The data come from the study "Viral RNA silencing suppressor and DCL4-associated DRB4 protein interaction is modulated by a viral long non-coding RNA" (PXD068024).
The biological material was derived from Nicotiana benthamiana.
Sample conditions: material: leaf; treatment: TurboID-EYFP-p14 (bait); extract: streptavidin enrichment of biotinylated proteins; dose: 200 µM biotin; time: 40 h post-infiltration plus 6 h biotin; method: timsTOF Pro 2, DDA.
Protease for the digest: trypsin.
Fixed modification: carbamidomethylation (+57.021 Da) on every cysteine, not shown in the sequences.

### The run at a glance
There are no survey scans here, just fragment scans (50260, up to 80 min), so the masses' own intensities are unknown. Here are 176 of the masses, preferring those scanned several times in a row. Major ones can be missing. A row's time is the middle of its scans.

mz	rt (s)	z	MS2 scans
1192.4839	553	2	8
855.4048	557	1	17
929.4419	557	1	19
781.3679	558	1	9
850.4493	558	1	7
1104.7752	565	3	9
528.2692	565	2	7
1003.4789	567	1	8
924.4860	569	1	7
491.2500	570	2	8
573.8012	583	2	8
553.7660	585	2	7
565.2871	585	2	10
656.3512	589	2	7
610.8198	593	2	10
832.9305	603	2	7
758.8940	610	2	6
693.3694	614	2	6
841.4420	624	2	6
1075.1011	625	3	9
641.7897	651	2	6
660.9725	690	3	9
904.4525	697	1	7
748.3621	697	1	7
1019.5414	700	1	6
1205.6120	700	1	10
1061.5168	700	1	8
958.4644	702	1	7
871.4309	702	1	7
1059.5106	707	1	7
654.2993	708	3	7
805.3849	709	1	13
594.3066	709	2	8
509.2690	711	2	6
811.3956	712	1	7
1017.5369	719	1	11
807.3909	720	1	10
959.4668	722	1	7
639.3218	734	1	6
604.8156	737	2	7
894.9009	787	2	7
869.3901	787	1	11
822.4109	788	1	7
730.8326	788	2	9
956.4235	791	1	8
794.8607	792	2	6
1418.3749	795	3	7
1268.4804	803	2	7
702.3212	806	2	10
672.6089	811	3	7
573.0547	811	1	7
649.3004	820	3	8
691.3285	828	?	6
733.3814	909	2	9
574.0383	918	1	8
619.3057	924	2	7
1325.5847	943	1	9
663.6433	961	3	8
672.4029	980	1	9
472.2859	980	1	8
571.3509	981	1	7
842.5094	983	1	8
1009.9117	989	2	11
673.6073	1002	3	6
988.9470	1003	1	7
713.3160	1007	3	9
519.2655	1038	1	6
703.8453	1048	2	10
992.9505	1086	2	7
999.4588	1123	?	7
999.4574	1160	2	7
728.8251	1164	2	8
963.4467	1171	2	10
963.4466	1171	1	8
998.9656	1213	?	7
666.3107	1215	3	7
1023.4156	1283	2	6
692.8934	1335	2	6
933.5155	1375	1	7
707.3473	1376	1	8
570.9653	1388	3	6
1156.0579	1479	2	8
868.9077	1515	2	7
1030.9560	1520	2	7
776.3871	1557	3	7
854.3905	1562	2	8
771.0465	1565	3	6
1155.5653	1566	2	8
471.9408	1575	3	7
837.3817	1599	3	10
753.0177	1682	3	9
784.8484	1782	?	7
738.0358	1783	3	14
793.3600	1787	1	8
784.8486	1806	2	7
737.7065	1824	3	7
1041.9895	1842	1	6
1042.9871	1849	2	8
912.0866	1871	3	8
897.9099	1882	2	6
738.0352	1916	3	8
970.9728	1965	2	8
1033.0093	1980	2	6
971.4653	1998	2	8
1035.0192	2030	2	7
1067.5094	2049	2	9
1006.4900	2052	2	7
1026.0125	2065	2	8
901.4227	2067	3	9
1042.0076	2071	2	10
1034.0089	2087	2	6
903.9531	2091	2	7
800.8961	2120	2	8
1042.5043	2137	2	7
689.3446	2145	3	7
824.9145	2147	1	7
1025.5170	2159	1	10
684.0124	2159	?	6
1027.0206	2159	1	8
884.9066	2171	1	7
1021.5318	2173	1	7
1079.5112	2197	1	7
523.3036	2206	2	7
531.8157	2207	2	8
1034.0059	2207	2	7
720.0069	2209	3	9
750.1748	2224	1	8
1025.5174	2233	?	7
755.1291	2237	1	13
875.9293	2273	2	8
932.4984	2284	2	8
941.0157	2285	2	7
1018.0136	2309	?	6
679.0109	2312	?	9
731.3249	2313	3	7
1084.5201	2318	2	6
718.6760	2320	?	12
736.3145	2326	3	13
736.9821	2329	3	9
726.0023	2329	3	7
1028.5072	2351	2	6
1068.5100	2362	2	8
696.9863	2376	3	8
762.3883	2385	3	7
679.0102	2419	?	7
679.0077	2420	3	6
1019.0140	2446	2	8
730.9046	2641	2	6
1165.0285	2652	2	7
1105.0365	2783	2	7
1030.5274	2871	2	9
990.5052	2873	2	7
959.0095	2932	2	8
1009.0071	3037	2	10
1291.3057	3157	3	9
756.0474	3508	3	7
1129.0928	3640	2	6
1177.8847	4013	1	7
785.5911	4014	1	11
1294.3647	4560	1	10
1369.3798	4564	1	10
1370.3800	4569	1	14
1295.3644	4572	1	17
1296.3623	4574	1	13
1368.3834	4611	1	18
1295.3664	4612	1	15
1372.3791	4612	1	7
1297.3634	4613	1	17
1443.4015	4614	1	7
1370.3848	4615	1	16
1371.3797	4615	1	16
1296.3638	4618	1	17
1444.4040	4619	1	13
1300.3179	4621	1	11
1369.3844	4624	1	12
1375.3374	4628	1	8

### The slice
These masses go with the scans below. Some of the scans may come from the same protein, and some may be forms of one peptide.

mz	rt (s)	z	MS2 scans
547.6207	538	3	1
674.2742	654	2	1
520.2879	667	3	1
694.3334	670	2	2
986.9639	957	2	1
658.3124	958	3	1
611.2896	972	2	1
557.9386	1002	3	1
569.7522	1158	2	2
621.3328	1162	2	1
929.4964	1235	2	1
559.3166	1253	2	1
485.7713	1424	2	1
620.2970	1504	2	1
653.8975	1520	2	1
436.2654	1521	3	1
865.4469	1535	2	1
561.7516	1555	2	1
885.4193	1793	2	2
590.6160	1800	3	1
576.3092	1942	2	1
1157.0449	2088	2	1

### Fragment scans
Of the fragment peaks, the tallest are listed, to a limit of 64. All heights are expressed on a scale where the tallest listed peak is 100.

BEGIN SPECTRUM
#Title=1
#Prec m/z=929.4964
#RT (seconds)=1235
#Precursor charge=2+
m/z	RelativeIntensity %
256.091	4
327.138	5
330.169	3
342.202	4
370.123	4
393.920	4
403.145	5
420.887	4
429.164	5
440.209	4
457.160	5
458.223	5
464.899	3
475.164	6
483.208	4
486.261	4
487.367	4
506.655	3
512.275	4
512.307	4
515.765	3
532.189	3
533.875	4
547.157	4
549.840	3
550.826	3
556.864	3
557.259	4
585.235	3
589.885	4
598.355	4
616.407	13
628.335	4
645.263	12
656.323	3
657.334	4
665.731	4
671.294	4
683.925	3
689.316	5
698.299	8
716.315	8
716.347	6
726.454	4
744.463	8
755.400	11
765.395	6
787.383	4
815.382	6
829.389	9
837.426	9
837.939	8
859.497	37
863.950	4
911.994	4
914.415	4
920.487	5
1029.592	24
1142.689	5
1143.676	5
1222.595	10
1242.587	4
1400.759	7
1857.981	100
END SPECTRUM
Candidates, best first: {"LAGSEEEIVADQELVKK": "confident, 99%"}
Assignments: 342.202 [internal EIV], 403.145 [internal GSEE], 440.209 [b5-H2O], 458.223 [b5], 487.367 [y4], 616.407 [y5], 698.299 [b7-H2O], 716.315 [b7], 726.454 [y6-H2O], 744.463 [y6], 765.395 [y13++], 829.389 [b8], 837.426 [y15++], 859.497 [y7], 863.950 [y16-H2O++], 920.487 [prec-H2O++], 1029.592 [y9], 1142.689 [y10], 1242.587 [b12], 1400.759 [y12], 1857.981 [prec]

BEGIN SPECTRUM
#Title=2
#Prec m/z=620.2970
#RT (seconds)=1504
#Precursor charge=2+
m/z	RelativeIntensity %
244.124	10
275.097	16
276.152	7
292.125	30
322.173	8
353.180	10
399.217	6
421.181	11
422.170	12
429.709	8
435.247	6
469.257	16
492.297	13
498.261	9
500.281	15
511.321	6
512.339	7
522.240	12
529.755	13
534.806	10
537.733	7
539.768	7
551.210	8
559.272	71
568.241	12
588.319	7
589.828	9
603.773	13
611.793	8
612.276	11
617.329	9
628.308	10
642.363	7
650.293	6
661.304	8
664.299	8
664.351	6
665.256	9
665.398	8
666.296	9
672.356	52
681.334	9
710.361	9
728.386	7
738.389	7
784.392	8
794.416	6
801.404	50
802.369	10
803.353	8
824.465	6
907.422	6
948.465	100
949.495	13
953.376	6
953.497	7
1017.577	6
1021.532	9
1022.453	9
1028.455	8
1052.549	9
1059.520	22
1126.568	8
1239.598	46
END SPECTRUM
Candidates, best first: {"YQFELPEDAK": "confident, 99%"}
Assignments: 292.125 [b2], 421.181 [b3-H2O], 422.170 [b3-NH3], 529.755 [y9-H2O++], 551.210 [b4-NH3], 559.272 [y5], 568.241 [b4], 611.793 [prec-NH3++], 664.299 [b5-NH3], 672.356 [y6], 681.334 [b5], 801.404 [y7], 907.422 [b7], 948.465 [y8], 1022.453 [b8], 1059.520 [y9-NH3], 1239.598 [prec]

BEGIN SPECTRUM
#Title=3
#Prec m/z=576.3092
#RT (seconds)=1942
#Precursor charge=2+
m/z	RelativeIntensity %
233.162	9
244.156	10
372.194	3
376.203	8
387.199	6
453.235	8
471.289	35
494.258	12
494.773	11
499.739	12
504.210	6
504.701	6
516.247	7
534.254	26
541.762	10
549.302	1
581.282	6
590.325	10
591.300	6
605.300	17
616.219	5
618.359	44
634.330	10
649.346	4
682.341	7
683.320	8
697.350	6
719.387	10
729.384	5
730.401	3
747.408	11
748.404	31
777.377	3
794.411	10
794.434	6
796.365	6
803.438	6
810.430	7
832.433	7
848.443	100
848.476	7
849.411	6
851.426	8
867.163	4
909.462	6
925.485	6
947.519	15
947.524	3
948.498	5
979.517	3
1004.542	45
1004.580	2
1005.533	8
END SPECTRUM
Candidates, best first: {"FGVTEFINPK": "confident, 99%"}
Assignments: 387.199 [b4-H2O], 471.289 [y4], 494.258 [y9-NH3++], 516.247 [b5-H2O], 534.254 [b5], 618.359 [y5], 729.384 [y6-H2O], 747.408 [y6], 794.411 [b7], 848.443 [y7], 947.519 [y8], 1004.542 [y9]

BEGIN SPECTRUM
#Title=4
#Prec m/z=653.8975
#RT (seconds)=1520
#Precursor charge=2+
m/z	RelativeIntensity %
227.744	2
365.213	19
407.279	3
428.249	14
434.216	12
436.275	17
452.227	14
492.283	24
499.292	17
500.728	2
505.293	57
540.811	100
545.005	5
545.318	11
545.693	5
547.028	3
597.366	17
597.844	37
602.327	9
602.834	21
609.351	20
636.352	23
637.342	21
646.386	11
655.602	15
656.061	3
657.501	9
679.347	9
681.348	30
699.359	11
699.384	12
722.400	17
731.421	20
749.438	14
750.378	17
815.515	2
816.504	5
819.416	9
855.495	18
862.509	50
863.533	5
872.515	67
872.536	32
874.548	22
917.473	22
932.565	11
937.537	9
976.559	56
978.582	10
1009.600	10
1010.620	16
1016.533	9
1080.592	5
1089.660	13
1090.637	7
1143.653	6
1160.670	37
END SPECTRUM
Candidates, best first: {"LIAHGGSLLNLAK": "confident, 99%"}
Assignments: 428.249 [y4-NH3], 505.293 [y10++], 540.811 [y11++], 545.318 [b11++], 636.352 [b7], 731.421 [b8-H2O], 749.438 [b8], 855.495 [y9-NH3], 862.509 [b9], 872.515 [y9], 976.559 [b10], 1089.660 [b11], 1143.653 [b12-NH3], 1160.670 [b12]

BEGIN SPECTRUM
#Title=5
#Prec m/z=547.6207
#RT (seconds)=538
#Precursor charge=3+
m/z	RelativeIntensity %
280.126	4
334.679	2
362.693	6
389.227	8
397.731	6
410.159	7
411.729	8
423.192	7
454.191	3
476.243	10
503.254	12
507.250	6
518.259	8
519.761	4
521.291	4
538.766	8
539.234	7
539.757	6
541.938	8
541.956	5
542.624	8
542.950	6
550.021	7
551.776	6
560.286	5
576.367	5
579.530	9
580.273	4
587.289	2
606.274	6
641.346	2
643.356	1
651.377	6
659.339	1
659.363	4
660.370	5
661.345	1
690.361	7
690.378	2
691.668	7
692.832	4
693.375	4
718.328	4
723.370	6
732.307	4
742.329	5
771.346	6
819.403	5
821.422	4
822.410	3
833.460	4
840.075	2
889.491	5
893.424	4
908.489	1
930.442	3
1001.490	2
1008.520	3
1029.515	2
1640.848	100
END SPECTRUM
Candidates, best first: {"KKHAEEVESVEVEK": "probable, 90%"}
Assignments: 411.729 [b7++], 476.243 [b8++], 519.761 [b9++], 541.938 [prec-NH3+++], 560.286 [b10-H2O++], 580.273 [y10-NH3++], 690.361 [y6], 692.832 [y12++], 723.370 [b6], 819.403 [y7], 1029.515 [y9-H2O]

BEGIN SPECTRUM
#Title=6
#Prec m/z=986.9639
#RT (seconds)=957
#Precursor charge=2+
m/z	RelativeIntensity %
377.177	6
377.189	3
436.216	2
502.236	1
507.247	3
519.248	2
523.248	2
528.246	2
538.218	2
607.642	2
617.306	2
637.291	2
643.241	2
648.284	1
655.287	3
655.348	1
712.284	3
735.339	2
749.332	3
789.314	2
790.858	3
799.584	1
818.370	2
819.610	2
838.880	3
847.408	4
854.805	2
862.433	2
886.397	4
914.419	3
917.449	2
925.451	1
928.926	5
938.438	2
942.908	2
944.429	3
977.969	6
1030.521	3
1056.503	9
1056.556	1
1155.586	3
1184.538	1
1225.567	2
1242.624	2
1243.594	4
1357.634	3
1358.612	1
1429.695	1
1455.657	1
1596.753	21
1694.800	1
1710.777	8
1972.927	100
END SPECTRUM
Candidates, best first: {"VYNPAADSVIGHTENEEK": "confident, 99%"}
Assignments: 377.177 [b3], 519.248 [y4], 528.246 [b5-NH3], 648.284 [y5], 749.332 [y6], 818.370 [b8], 886.397 [y7], 917.449 [b9], 928.926 [y17-NH3++], 977.969 [prec-H2O++], 1030.521 [b10], 1056.503 [y9], 1155.586 [y10], 1225.567 [y11-NH3], 1357.634 [y12], 1596.753 [y15], 1710.777 [y16], 1972.927 [prec]

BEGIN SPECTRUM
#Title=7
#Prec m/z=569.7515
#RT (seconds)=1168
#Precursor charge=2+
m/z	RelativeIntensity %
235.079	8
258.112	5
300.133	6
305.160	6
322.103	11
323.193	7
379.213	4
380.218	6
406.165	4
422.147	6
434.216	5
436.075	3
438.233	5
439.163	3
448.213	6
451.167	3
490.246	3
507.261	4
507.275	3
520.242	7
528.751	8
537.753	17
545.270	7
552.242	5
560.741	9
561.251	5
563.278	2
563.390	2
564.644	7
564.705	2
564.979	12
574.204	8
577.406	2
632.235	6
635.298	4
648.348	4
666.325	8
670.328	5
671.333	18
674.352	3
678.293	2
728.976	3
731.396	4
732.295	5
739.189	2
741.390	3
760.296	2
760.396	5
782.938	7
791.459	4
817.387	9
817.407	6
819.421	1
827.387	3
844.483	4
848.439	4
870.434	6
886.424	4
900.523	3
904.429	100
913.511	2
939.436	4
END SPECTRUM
Candidates, best first: {"SM[Oxidation]SFYQGFR": "confident, 99%"}
Assignments: 235.079 [b2], 305.160 [y2-NH3], 322.103 [b3], 379.213 [y3], 451.167 [b4-H2O], 490.246 [y4-NH3], 507.261 [y4], 537.753 [prec-CH4SO++], 560.741 [prec-H2O++], 632.235 [b5], 670.328 [y5], 760.296 [b6], 817.407 [y6], 886.424 [y7-H2O], 904.429 [y7]

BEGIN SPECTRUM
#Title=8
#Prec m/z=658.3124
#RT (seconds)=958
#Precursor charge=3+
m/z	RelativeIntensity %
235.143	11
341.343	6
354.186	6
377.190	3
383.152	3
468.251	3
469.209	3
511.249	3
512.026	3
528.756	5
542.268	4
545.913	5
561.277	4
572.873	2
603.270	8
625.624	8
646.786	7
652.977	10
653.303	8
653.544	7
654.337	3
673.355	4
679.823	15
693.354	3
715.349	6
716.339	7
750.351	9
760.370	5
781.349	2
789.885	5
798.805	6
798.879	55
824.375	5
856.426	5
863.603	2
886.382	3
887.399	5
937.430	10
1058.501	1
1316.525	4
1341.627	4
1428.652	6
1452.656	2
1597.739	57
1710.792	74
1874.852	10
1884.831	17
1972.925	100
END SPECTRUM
Candidates, best first: {"VYNPAADSVIGHTENEEK": "probable, 90%"}
Assignments: 235.143 [a2], 528.756 [y9++], 750.351 [y14++], 798.879 [y15++], 886.382 [y7], 937.430 [y17++], 1428.652 [y13], 1710.792 [y16], 1972.925 [prec]

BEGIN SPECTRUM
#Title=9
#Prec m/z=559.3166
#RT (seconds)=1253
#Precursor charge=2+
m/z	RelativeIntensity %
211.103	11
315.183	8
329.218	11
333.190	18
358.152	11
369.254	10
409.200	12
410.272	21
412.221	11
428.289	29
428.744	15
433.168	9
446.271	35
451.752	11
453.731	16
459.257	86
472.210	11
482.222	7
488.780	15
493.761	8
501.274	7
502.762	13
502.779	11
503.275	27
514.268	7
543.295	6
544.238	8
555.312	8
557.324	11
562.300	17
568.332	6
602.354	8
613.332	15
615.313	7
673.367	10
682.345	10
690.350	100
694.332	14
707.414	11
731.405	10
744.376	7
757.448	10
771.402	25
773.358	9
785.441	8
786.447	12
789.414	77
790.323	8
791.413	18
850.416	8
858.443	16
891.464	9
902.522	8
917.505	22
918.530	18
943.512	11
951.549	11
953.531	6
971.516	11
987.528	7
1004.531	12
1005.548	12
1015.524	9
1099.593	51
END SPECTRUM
Candidates, best first: {"LSKVEDLWK": "confident, 99%"}
Assignments: 315.183 [y2-H2O], 329.218 [b3], 333.190 [y2], 410.272 [b4-H2O], 428.289 [b4], 446.271 [y3], 459.257 [y7++], 493.761 [y8-H2O++], 502.779 [y8++], 543.295 [y4-H2O], 544.238 [internal EDLW], 557.324 [b5], 690.350 [y5], 757.448 [a7], 771.402 [y6-H2O], 785.441 [b7], 789.414 [y6], 917.505 [y7], 971.516 [b8], 987.528 [y8-NH3], 1004.531 [y8]

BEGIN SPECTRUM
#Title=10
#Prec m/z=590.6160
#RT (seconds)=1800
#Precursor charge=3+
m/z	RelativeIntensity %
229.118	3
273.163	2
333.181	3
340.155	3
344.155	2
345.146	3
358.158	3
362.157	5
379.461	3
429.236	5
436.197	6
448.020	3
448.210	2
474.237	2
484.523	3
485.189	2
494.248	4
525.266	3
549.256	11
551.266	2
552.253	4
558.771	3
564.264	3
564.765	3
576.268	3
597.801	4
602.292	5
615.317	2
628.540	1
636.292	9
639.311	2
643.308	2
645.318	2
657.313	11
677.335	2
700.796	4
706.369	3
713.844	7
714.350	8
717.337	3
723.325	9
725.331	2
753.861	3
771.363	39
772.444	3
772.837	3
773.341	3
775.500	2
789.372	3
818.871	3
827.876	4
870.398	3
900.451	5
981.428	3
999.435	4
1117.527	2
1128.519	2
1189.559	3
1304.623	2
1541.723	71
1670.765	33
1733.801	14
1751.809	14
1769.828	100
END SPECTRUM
Candidates, best first: {"VEDLWKEFSSTDSAR": "confident, 99%"}
Assignments: 229.118 [b2], 358.158 [internal EDL], 448.210 [y4], 549.256 [y5], 558.771 [b9-H2O++], 564.264 [y10++], 564.765 [y10++ 13C], 602.292 [b10-H2O++], 636.292 [y6], 643.308 [b5], 657.313 [y11++], 713.844 [y12++], 714.350 [y12++ 13C], 723.325 [y7], 771.363 [y13++], 870.398 [y8], 900.451 [b7], 981.428 [y9-H2O], 999.435 [y9], 1117.527 [b9-NH3], 1304.623 [b11-H2O], 1541.723 [y13], 1670.765 [y14], 1769.828 [prec]

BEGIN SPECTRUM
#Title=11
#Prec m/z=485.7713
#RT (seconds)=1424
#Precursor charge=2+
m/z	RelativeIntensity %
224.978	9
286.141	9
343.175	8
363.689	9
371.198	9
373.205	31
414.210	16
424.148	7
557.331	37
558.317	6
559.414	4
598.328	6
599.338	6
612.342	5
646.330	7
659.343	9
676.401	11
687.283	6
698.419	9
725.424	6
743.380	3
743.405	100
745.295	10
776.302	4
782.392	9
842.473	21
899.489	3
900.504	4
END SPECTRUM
Candidates, best first: {"AGVWAIPEK": "confident, 99%"}
Assignments: 343.175 [internal GVW], 363.689 [y6-NH3++], 373.205 [y3], 414.210 [b4], 557.331 [y5], 598.328 [b6], 743.405 [y6], 842.473 [y7], 899.489 [y8]

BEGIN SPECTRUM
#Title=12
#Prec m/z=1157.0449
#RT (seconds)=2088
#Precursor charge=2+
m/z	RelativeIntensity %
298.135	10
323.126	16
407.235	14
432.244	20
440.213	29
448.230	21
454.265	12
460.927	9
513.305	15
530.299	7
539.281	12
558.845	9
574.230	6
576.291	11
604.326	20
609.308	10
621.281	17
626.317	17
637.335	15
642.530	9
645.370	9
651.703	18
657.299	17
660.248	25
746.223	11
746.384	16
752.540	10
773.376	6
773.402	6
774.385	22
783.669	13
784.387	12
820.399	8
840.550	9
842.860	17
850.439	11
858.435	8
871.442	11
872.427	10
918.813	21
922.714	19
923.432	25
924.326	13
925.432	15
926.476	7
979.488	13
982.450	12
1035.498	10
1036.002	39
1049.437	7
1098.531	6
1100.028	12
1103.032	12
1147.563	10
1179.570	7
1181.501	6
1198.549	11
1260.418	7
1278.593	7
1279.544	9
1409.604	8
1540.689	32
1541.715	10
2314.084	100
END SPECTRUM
Candidates, best first: {"NEPVVSFPEESEVSFSTSDVK": "probable, 90%"}
Assignments: 440.213 [b4], 539.281 [b5], 626.317 [b6], 773.376 [b7], 982.450 [b9-NH3], 1035.498 [y19++], 1098.531 [y10], 1100.028 [y20++], 1198.549 [b11-NH3], 1540.689 [y14]

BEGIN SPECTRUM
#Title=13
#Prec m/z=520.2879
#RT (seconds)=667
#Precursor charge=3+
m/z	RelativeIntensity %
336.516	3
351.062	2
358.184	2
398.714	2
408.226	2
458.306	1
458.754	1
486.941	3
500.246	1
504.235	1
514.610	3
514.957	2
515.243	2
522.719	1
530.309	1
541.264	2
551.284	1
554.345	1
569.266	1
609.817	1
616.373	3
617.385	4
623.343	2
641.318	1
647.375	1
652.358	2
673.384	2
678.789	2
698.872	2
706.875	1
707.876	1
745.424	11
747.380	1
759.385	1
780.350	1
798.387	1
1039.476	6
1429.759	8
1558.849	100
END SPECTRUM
Candidates, best first: {"KQGADSKVEGTGLLR": "probable, 90%"}
Assignments: 358.184 [b7++], 398.714 [b8-H2O++], 458.306 [y4], 500.246 [b5], 514.610 [prec-NH3+++], 530.309 [y10++], 551.284 [b11++], 569.266 [b6-H2O], 616.373 [y6], 623.343 [y12++], 706.875 [y14-H2O++], 745.424 [y7], 1558.849 [prec]

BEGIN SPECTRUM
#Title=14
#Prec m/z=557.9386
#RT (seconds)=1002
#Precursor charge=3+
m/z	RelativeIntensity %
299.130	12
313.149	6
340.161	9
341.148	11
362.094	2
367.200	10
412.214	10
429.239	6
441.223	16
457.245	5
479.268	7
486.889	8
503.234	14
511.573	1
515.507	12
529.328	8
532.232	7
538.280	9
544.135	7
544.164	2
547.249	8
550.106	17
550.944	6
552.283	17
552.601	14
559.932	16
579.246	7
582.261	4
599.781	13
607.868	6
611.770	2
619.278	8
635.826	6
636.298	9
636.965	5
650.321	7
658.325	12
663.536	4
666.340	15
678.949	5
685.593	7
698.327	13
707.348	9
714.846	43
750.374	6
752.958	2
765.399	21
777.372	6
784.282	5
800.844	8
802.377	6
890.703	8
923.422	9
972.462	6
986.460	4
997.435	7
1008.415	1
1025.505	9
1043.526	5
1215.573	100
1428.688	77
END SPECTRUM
Candidates, best first: {"SGVNVSSEFVQPHER": "probable, 90%"}
Assignments: 340.161 [b4-H2O], 341.148 [b4-NH3], 441.223 [y3], 457.245 [b5], 538.280 [y4], 599.781 [y10-NH3++], 666.340 [y5], 714.846 [y12++], 765.399 [y6], 1215.573 [y10], 1428.688 [y12]

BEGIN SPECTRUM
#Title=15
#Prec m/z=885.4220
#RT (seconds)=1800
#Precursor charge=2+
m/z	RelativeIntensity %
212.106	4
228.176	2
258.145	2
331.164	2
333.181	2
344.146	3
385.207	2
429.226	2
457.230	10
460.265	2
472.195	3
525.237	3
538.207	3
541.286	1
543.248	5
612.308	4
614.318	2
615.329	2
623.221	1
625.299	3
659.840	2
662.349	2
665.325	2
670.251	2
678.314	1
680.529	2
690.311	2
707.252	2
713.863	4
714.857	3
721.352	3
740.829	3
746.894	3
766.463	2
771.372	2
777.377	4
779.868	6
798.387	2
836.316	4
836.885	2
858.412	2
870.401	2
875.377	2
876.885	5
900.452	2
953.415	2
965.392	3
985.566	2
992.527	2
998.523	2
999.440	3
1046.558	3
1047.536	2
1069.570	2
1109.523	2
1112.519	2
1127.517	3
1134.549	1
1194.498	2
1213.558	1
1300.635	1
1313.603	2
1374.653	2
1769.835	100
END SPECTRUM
Same neutral mass as scan 10, at another charge and at about the same time. Recurring here: that scan's b7, y8, y9 and y13++.
Candidates, best first: {"VEDLWKEFSSTDSAR": "probable, 90%"}
Assignments: 344.146 [b3], 457.230 [b4], 625.299 [b5-H2O], 713.863 [y12++], 771.372 [y13++], 870.401 [y8], 900.452 [b7], 999.440 [y9], 1109.523 [y10-H2O], 1127.517 [y10], 1134.549 [b9], 1313.603 [y11], 1769.835 [prec]

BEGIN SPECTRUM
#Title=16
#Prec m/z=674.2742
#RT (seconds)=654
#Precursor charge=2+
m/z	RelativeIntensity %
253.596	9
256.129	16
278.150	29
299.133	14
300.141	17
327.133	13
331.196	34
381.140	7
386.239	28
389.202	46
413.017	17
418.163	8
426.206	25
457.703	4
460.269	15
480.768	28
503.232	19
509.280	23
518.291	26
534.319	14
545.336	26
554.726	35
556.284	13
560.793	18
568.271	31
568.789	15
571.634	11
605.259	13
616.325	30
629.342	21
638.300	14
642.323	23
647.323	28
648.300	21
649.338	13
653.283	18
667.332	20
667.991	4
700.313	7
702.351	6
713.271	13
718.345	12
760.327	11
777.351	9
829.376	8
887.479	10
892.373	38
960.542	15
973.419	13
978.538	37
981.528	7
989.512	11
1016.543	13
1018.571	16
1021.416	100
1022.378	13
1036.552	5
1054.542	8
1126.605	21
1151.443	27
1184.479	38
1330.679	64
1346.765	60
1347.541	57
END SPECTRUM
Candidates, best first: {"YYEDEDTPGMK": "confident, 99%"}
Assignments: 278.150 [y2], 327.133 [b2], 648.300 [y6], 760.327 [y7-NH3], 777.351 [y7], 892.373 [y8], 1021.416 [y9], 1184.479 [y10], 1347.541 [prec]

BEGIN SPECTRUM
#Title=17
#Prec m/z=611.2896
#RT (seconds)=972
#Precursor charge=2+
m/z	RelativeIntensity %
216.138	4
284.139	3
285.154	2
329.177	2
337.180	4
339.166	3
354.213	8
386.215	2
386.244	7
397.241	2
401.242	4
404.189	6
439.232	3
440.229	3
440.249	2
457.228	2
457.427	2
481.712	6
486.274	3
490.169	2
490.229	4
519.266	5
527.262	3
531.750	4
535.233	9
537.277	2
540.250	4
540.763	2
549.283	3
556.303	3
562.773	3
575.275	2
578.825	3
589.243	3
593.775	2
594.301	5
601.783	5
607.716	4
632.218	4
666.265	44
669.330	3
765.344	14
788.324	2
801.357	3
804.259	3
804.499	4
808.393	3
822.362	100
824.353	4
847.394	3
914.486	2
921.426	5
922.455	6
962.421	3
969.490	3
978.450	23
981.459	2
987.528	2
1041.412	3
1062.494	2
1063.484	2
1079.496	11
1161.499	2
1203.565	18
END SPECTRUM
Candidates, best first: {"AATGVGVMMNDR": "confident, 99%"}
Assignments: 216.138 [a3], 404.189 [y3], 439.232 [b6-H2O], 535.233 [y4], 540.250 [y10++], 556.303 [b7], 666.265 [y5], 669.330 [b8-H2O], 765.344 [y6], 822.362 [y7], 921.426 [y8], 978.450 [y9], 1079.496 [y10]

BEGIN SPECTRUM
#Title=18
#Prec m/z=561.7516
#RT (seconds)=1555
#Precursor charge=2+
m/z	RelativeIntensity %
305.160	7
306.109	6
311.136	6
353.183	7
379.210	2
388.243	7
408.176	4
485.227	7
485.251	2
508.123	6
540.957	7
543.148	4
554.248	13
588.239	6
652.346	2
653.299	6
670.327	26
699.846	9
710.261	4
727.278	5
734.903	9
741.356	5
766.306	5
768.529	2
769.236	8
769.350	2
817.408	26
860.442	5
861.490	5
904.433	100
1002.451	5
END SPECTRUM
Relative to scan 7, the neutral mass is about 16.00 Da lighter. Shared peaks include scan 7's y3, y5, y6 and y7. Moved by the same mass: that scan's b3 to 306.109.
Candidates, best first: {"SMSFYQGFR": "confident, 99%"}
Assignments: 305.160 [y2-NH3], 306.109 [b3], 379.210 [y3], 653.299 [y5-NH3], 670.327 [y5], 727.278 [b6-NH3], 817.408 [y6], 904.433 [y7]

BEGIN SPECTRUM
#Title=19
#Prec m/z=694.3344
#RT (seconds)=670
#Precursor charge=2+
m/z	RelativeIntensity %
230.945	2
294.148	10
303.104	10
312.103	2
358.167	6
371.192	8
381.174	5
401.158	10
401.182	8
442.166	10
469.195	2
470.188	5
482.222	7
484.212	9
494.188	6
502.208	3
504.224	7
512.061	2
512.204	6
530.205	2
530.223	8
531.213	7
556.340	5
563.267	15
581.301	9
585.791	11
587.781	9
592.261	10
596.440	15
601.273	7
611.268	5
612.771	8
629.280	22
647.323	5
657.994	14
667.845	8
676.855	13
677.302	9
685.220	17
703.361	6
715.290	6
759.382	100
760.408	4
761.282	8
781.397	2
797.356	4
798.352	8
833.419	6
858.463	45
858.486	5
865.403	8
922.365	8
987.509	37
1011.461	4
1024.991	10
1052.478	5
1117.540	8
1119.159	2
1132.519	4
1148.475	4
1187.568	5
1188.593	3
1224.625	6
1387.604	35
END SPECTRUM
Candidates, best first: {"EAAEEVPVTEGEK": "probable, 90%"}
Assignments: 371.192 [y7-H2O++], 512.204 [b5-H2O], 530.205 [b5], 563.267 [y5], 585.791 [y11-NH3++], 611.268 [b6-H2O], 629.280 [b6], 759.382 [y7], 858.463 [y8], 987.509 [y9], 1187.568 [y11]

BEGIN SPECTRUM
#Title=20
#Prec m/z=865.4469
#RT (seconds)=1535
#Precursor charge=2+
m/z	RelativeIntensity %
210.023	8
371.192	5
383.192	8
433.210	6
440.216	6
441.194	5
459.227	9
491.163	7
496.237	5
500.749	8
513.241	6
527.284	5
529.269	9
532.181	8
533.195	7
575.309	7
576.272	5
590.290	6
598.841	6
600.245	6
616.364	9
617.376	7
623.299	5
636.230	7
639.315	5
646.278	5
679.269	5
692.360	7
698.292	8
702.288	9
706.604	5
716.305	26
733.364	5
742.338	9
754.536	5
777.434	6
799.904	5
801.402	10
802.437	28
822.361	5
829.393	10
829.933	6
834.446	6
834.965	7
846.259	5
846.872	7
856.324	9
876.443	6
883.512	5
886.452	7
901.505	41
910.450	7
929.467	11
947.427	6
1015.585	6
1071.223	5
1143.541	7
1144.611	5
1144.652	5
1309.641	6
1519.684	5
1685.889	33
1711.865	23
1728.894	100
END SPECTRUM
Relative to scan 1, the neutral mass is about 128.10 Da lighter. The peaks in common include scan 1's b7 and b8. Moved by the same mass: scan 1's y6 to 616.364 (y5 here), y9 to 901.505 (y8 here).
Candidates, best first: {"LAGSEEEIVADQELVK": "probable, 90%"}
Assignments: 371.192 [internal QEL], 440.216 [b5-H2O], 616.364 [y5], 692.360 [y12-H2O++], 698.292 [b7-H2O], 716.305 [b7], 799.904 [y15-H2O++], 801.402 [a8], 802.437 [y7], 829.393 [b8], 901.505 [y8], 910.450 [b9-H2O]

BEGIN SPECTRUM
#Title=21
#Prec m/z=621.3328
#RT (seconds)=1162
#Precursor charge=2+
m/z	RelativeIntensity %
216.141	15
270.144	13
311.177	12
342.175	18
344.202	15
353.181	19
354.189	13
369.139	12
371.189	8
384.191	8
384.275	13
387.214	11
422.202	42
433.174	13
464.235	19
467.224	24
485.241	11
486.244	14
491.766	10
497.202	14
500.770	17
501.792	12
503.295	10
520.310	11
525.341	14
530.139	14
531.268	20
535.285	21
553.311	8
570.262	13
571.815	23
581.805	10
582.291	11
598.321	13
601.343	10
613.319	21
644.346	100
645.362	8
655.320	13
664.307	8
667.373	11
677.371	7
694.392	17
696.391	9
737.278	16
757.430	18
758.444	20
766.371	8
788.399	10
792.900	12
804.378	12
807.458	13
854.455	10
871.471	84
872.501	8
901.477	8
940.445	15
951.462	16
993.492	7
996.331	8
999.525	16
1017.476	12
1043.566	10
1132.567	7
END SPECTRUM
Candidates, best first: {"ELQNILNQNR": "confident, 99%"}
Assignments: 353.181 [b3-H2O], 371.189 [b3], 467.224 [b4-H2O], 485.241 [b4], 491.766 [y8-NH3++], 531.268 [y4], 598.321 [b5], 644.346 [y5], 757.430 [y6], 854.455 [y7-NH3], 871.471 [y7], 999.525 [y8]

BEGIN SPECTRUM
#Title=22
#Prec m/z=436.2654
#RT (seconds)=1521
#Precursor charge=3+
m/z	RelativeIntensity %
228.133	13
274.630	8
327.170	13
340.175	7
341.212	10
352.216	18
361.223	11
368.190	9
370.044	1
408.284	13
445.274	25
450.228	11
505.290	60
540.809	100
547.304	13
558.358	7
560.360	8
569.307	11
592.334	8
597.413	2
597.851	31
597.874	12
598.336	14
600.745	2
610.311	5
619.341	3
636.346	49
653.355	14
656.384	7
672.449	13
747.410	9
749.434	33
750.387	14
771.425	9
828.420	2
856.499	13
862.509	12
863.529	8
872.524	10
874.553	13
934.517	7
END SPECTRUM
The same neutral mass as scan 4, at another charge and at about the same time. Shared peaks include scan 4's b7, b8, b9, y9, y10++ and y11++.
Candidates, best first: {"LIAHGGSLLNLAK": "confident, 99%"}
Assignments: 228.133 [internal LN], 445.274 [y4], 505.290 [y10++], 540.809 [y11++], 558.358 [y5], 636.346 [b7], 749.434 [b8], 862.509 [b9], 872.524 [y9]

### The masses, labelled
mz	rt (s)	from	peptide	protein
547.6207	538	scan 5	KKHAEEVESVEVEK	Probable nucleolar protein 5-2 (A0A1U7VTB3)
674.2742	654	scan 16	YYEDEDTPGMK	Outer envelope pore protein 16-3, chloroplastic/mitochondrial (A0A1U7UZ48)
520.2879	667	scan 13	KQGADSKVEGTGLLR	Clustered mitochondria protein isoform X1 (A0AC58TCN3)
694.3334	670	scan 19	EAAEEVPVTEGEK	a variant or close relative of Probable nucleolar protein 5-2 (A0A1U7VTB3)
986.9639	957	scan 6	VYNPAADSVIGHTENEEK	Probable nucleolar protein 5-2 (A0A1U7VTB3)
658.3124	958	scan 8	VYNPAADSVIGHTENEEK	Probable nucleolar protein 5-2 (A0A1U7VTB3)
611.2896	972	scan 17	AATGVGVMMNDR	S-(hydroxymethyl)glutathione dehydrogenase (A0A1U7Y0I8)
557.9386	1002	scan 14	SGVNVSSEFVQPHER	NbNup133b
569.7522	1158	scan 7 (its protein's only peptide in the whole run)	SM[Oxidation]SFYQGFR	Xyloglucan endotransglucosylase/hydrolase (A0A1U7WEU7) (rests on one peptide)
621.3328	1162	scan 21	ELQNILNQNR	NbNup133b
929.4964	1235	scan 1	LAGSEEEIVADQELVKK	Clustered mitochondria protein isoform X1 (A0AC58TCN3)
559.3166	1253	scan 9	LSKVEDLWK	Probable nucleolar protein 5-2 (A0A1U7VTB3)
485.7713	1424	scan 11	AGVWAIPEK	NbNup133b
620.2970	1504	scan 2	YQFELPEDAK	Clustered mitochondria protein isoform X1 (A0AC58TCN3)
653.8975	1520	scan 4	LIAHGGSLLNLAK	Probable nucleolar protein 5-2 (A0A1U7VTB3)
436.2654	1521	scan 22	LIAHGGSLLNLAK	Probable nucleolar protein 5-2 (A0A1U7VTB3)
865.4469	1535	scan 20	LAGSEEEIVADQELVK	Clustered mitochondria protein isoform X1 (A0AC58TCN3)
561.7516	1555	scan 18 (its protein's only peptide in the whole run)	SMSFYQGFR	Xyloglucan endotransglucosylase/hydrolase (A0A1U7WEU7) (rests on one peptide)
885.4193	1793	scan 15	VEDLWKEFSSTDSAR	Probable nucleolar protein 5-2 (A0A1U7VTB3)
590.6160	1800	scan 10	VEDLWKEFSSTDSAR	Probable nucleolar protein 5-2 (A0A1U7VTB3)
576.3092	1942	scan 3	FGVTEFINPK	S-(hydroxymethyl)glutathione dehydrogenase (A0A1U7Y0I8)
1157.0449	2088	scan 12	NEPVVSFPEESEVSFSTSDVK	NbNup133b

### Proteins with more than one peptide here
- Scans 1, 2, 13 and 20: 4 peptides of Clustered mitochondria protein isoform X1 (LOC107807246, A0AC58TCN3, Nicotiana tabacum). These scans cover residues 467-481, 769-785 and 953-962 of its 1418 residues.
- Scans 3 and 17: 2 peptides of S-(hydroxymethyl)glutathione dehydrogenase (LOC104239734, A0A1U7Y0I8, Nicotiana sylvestris). These scans cover residues 118-129 and 238-247 of its 379 residues.
- Scans 4, 5, 6, 8, 9, 10, 15, 19 and 22: 6 peptides of Probable nucleolar protein 5-2 (LOC104220418, A0A1U7VTB3, Nicotiana sylvestris) or of its close relatives.
- Scans 11, 12, 14 and 21: 4 peptides of Nuclear pore complex protein Nup133b (NbNup133b, W6JJC4, Nicotiana benthamiana). These scans cover residues 209-229, 412-426, 521-529 and 721-730 of its 1307 residues.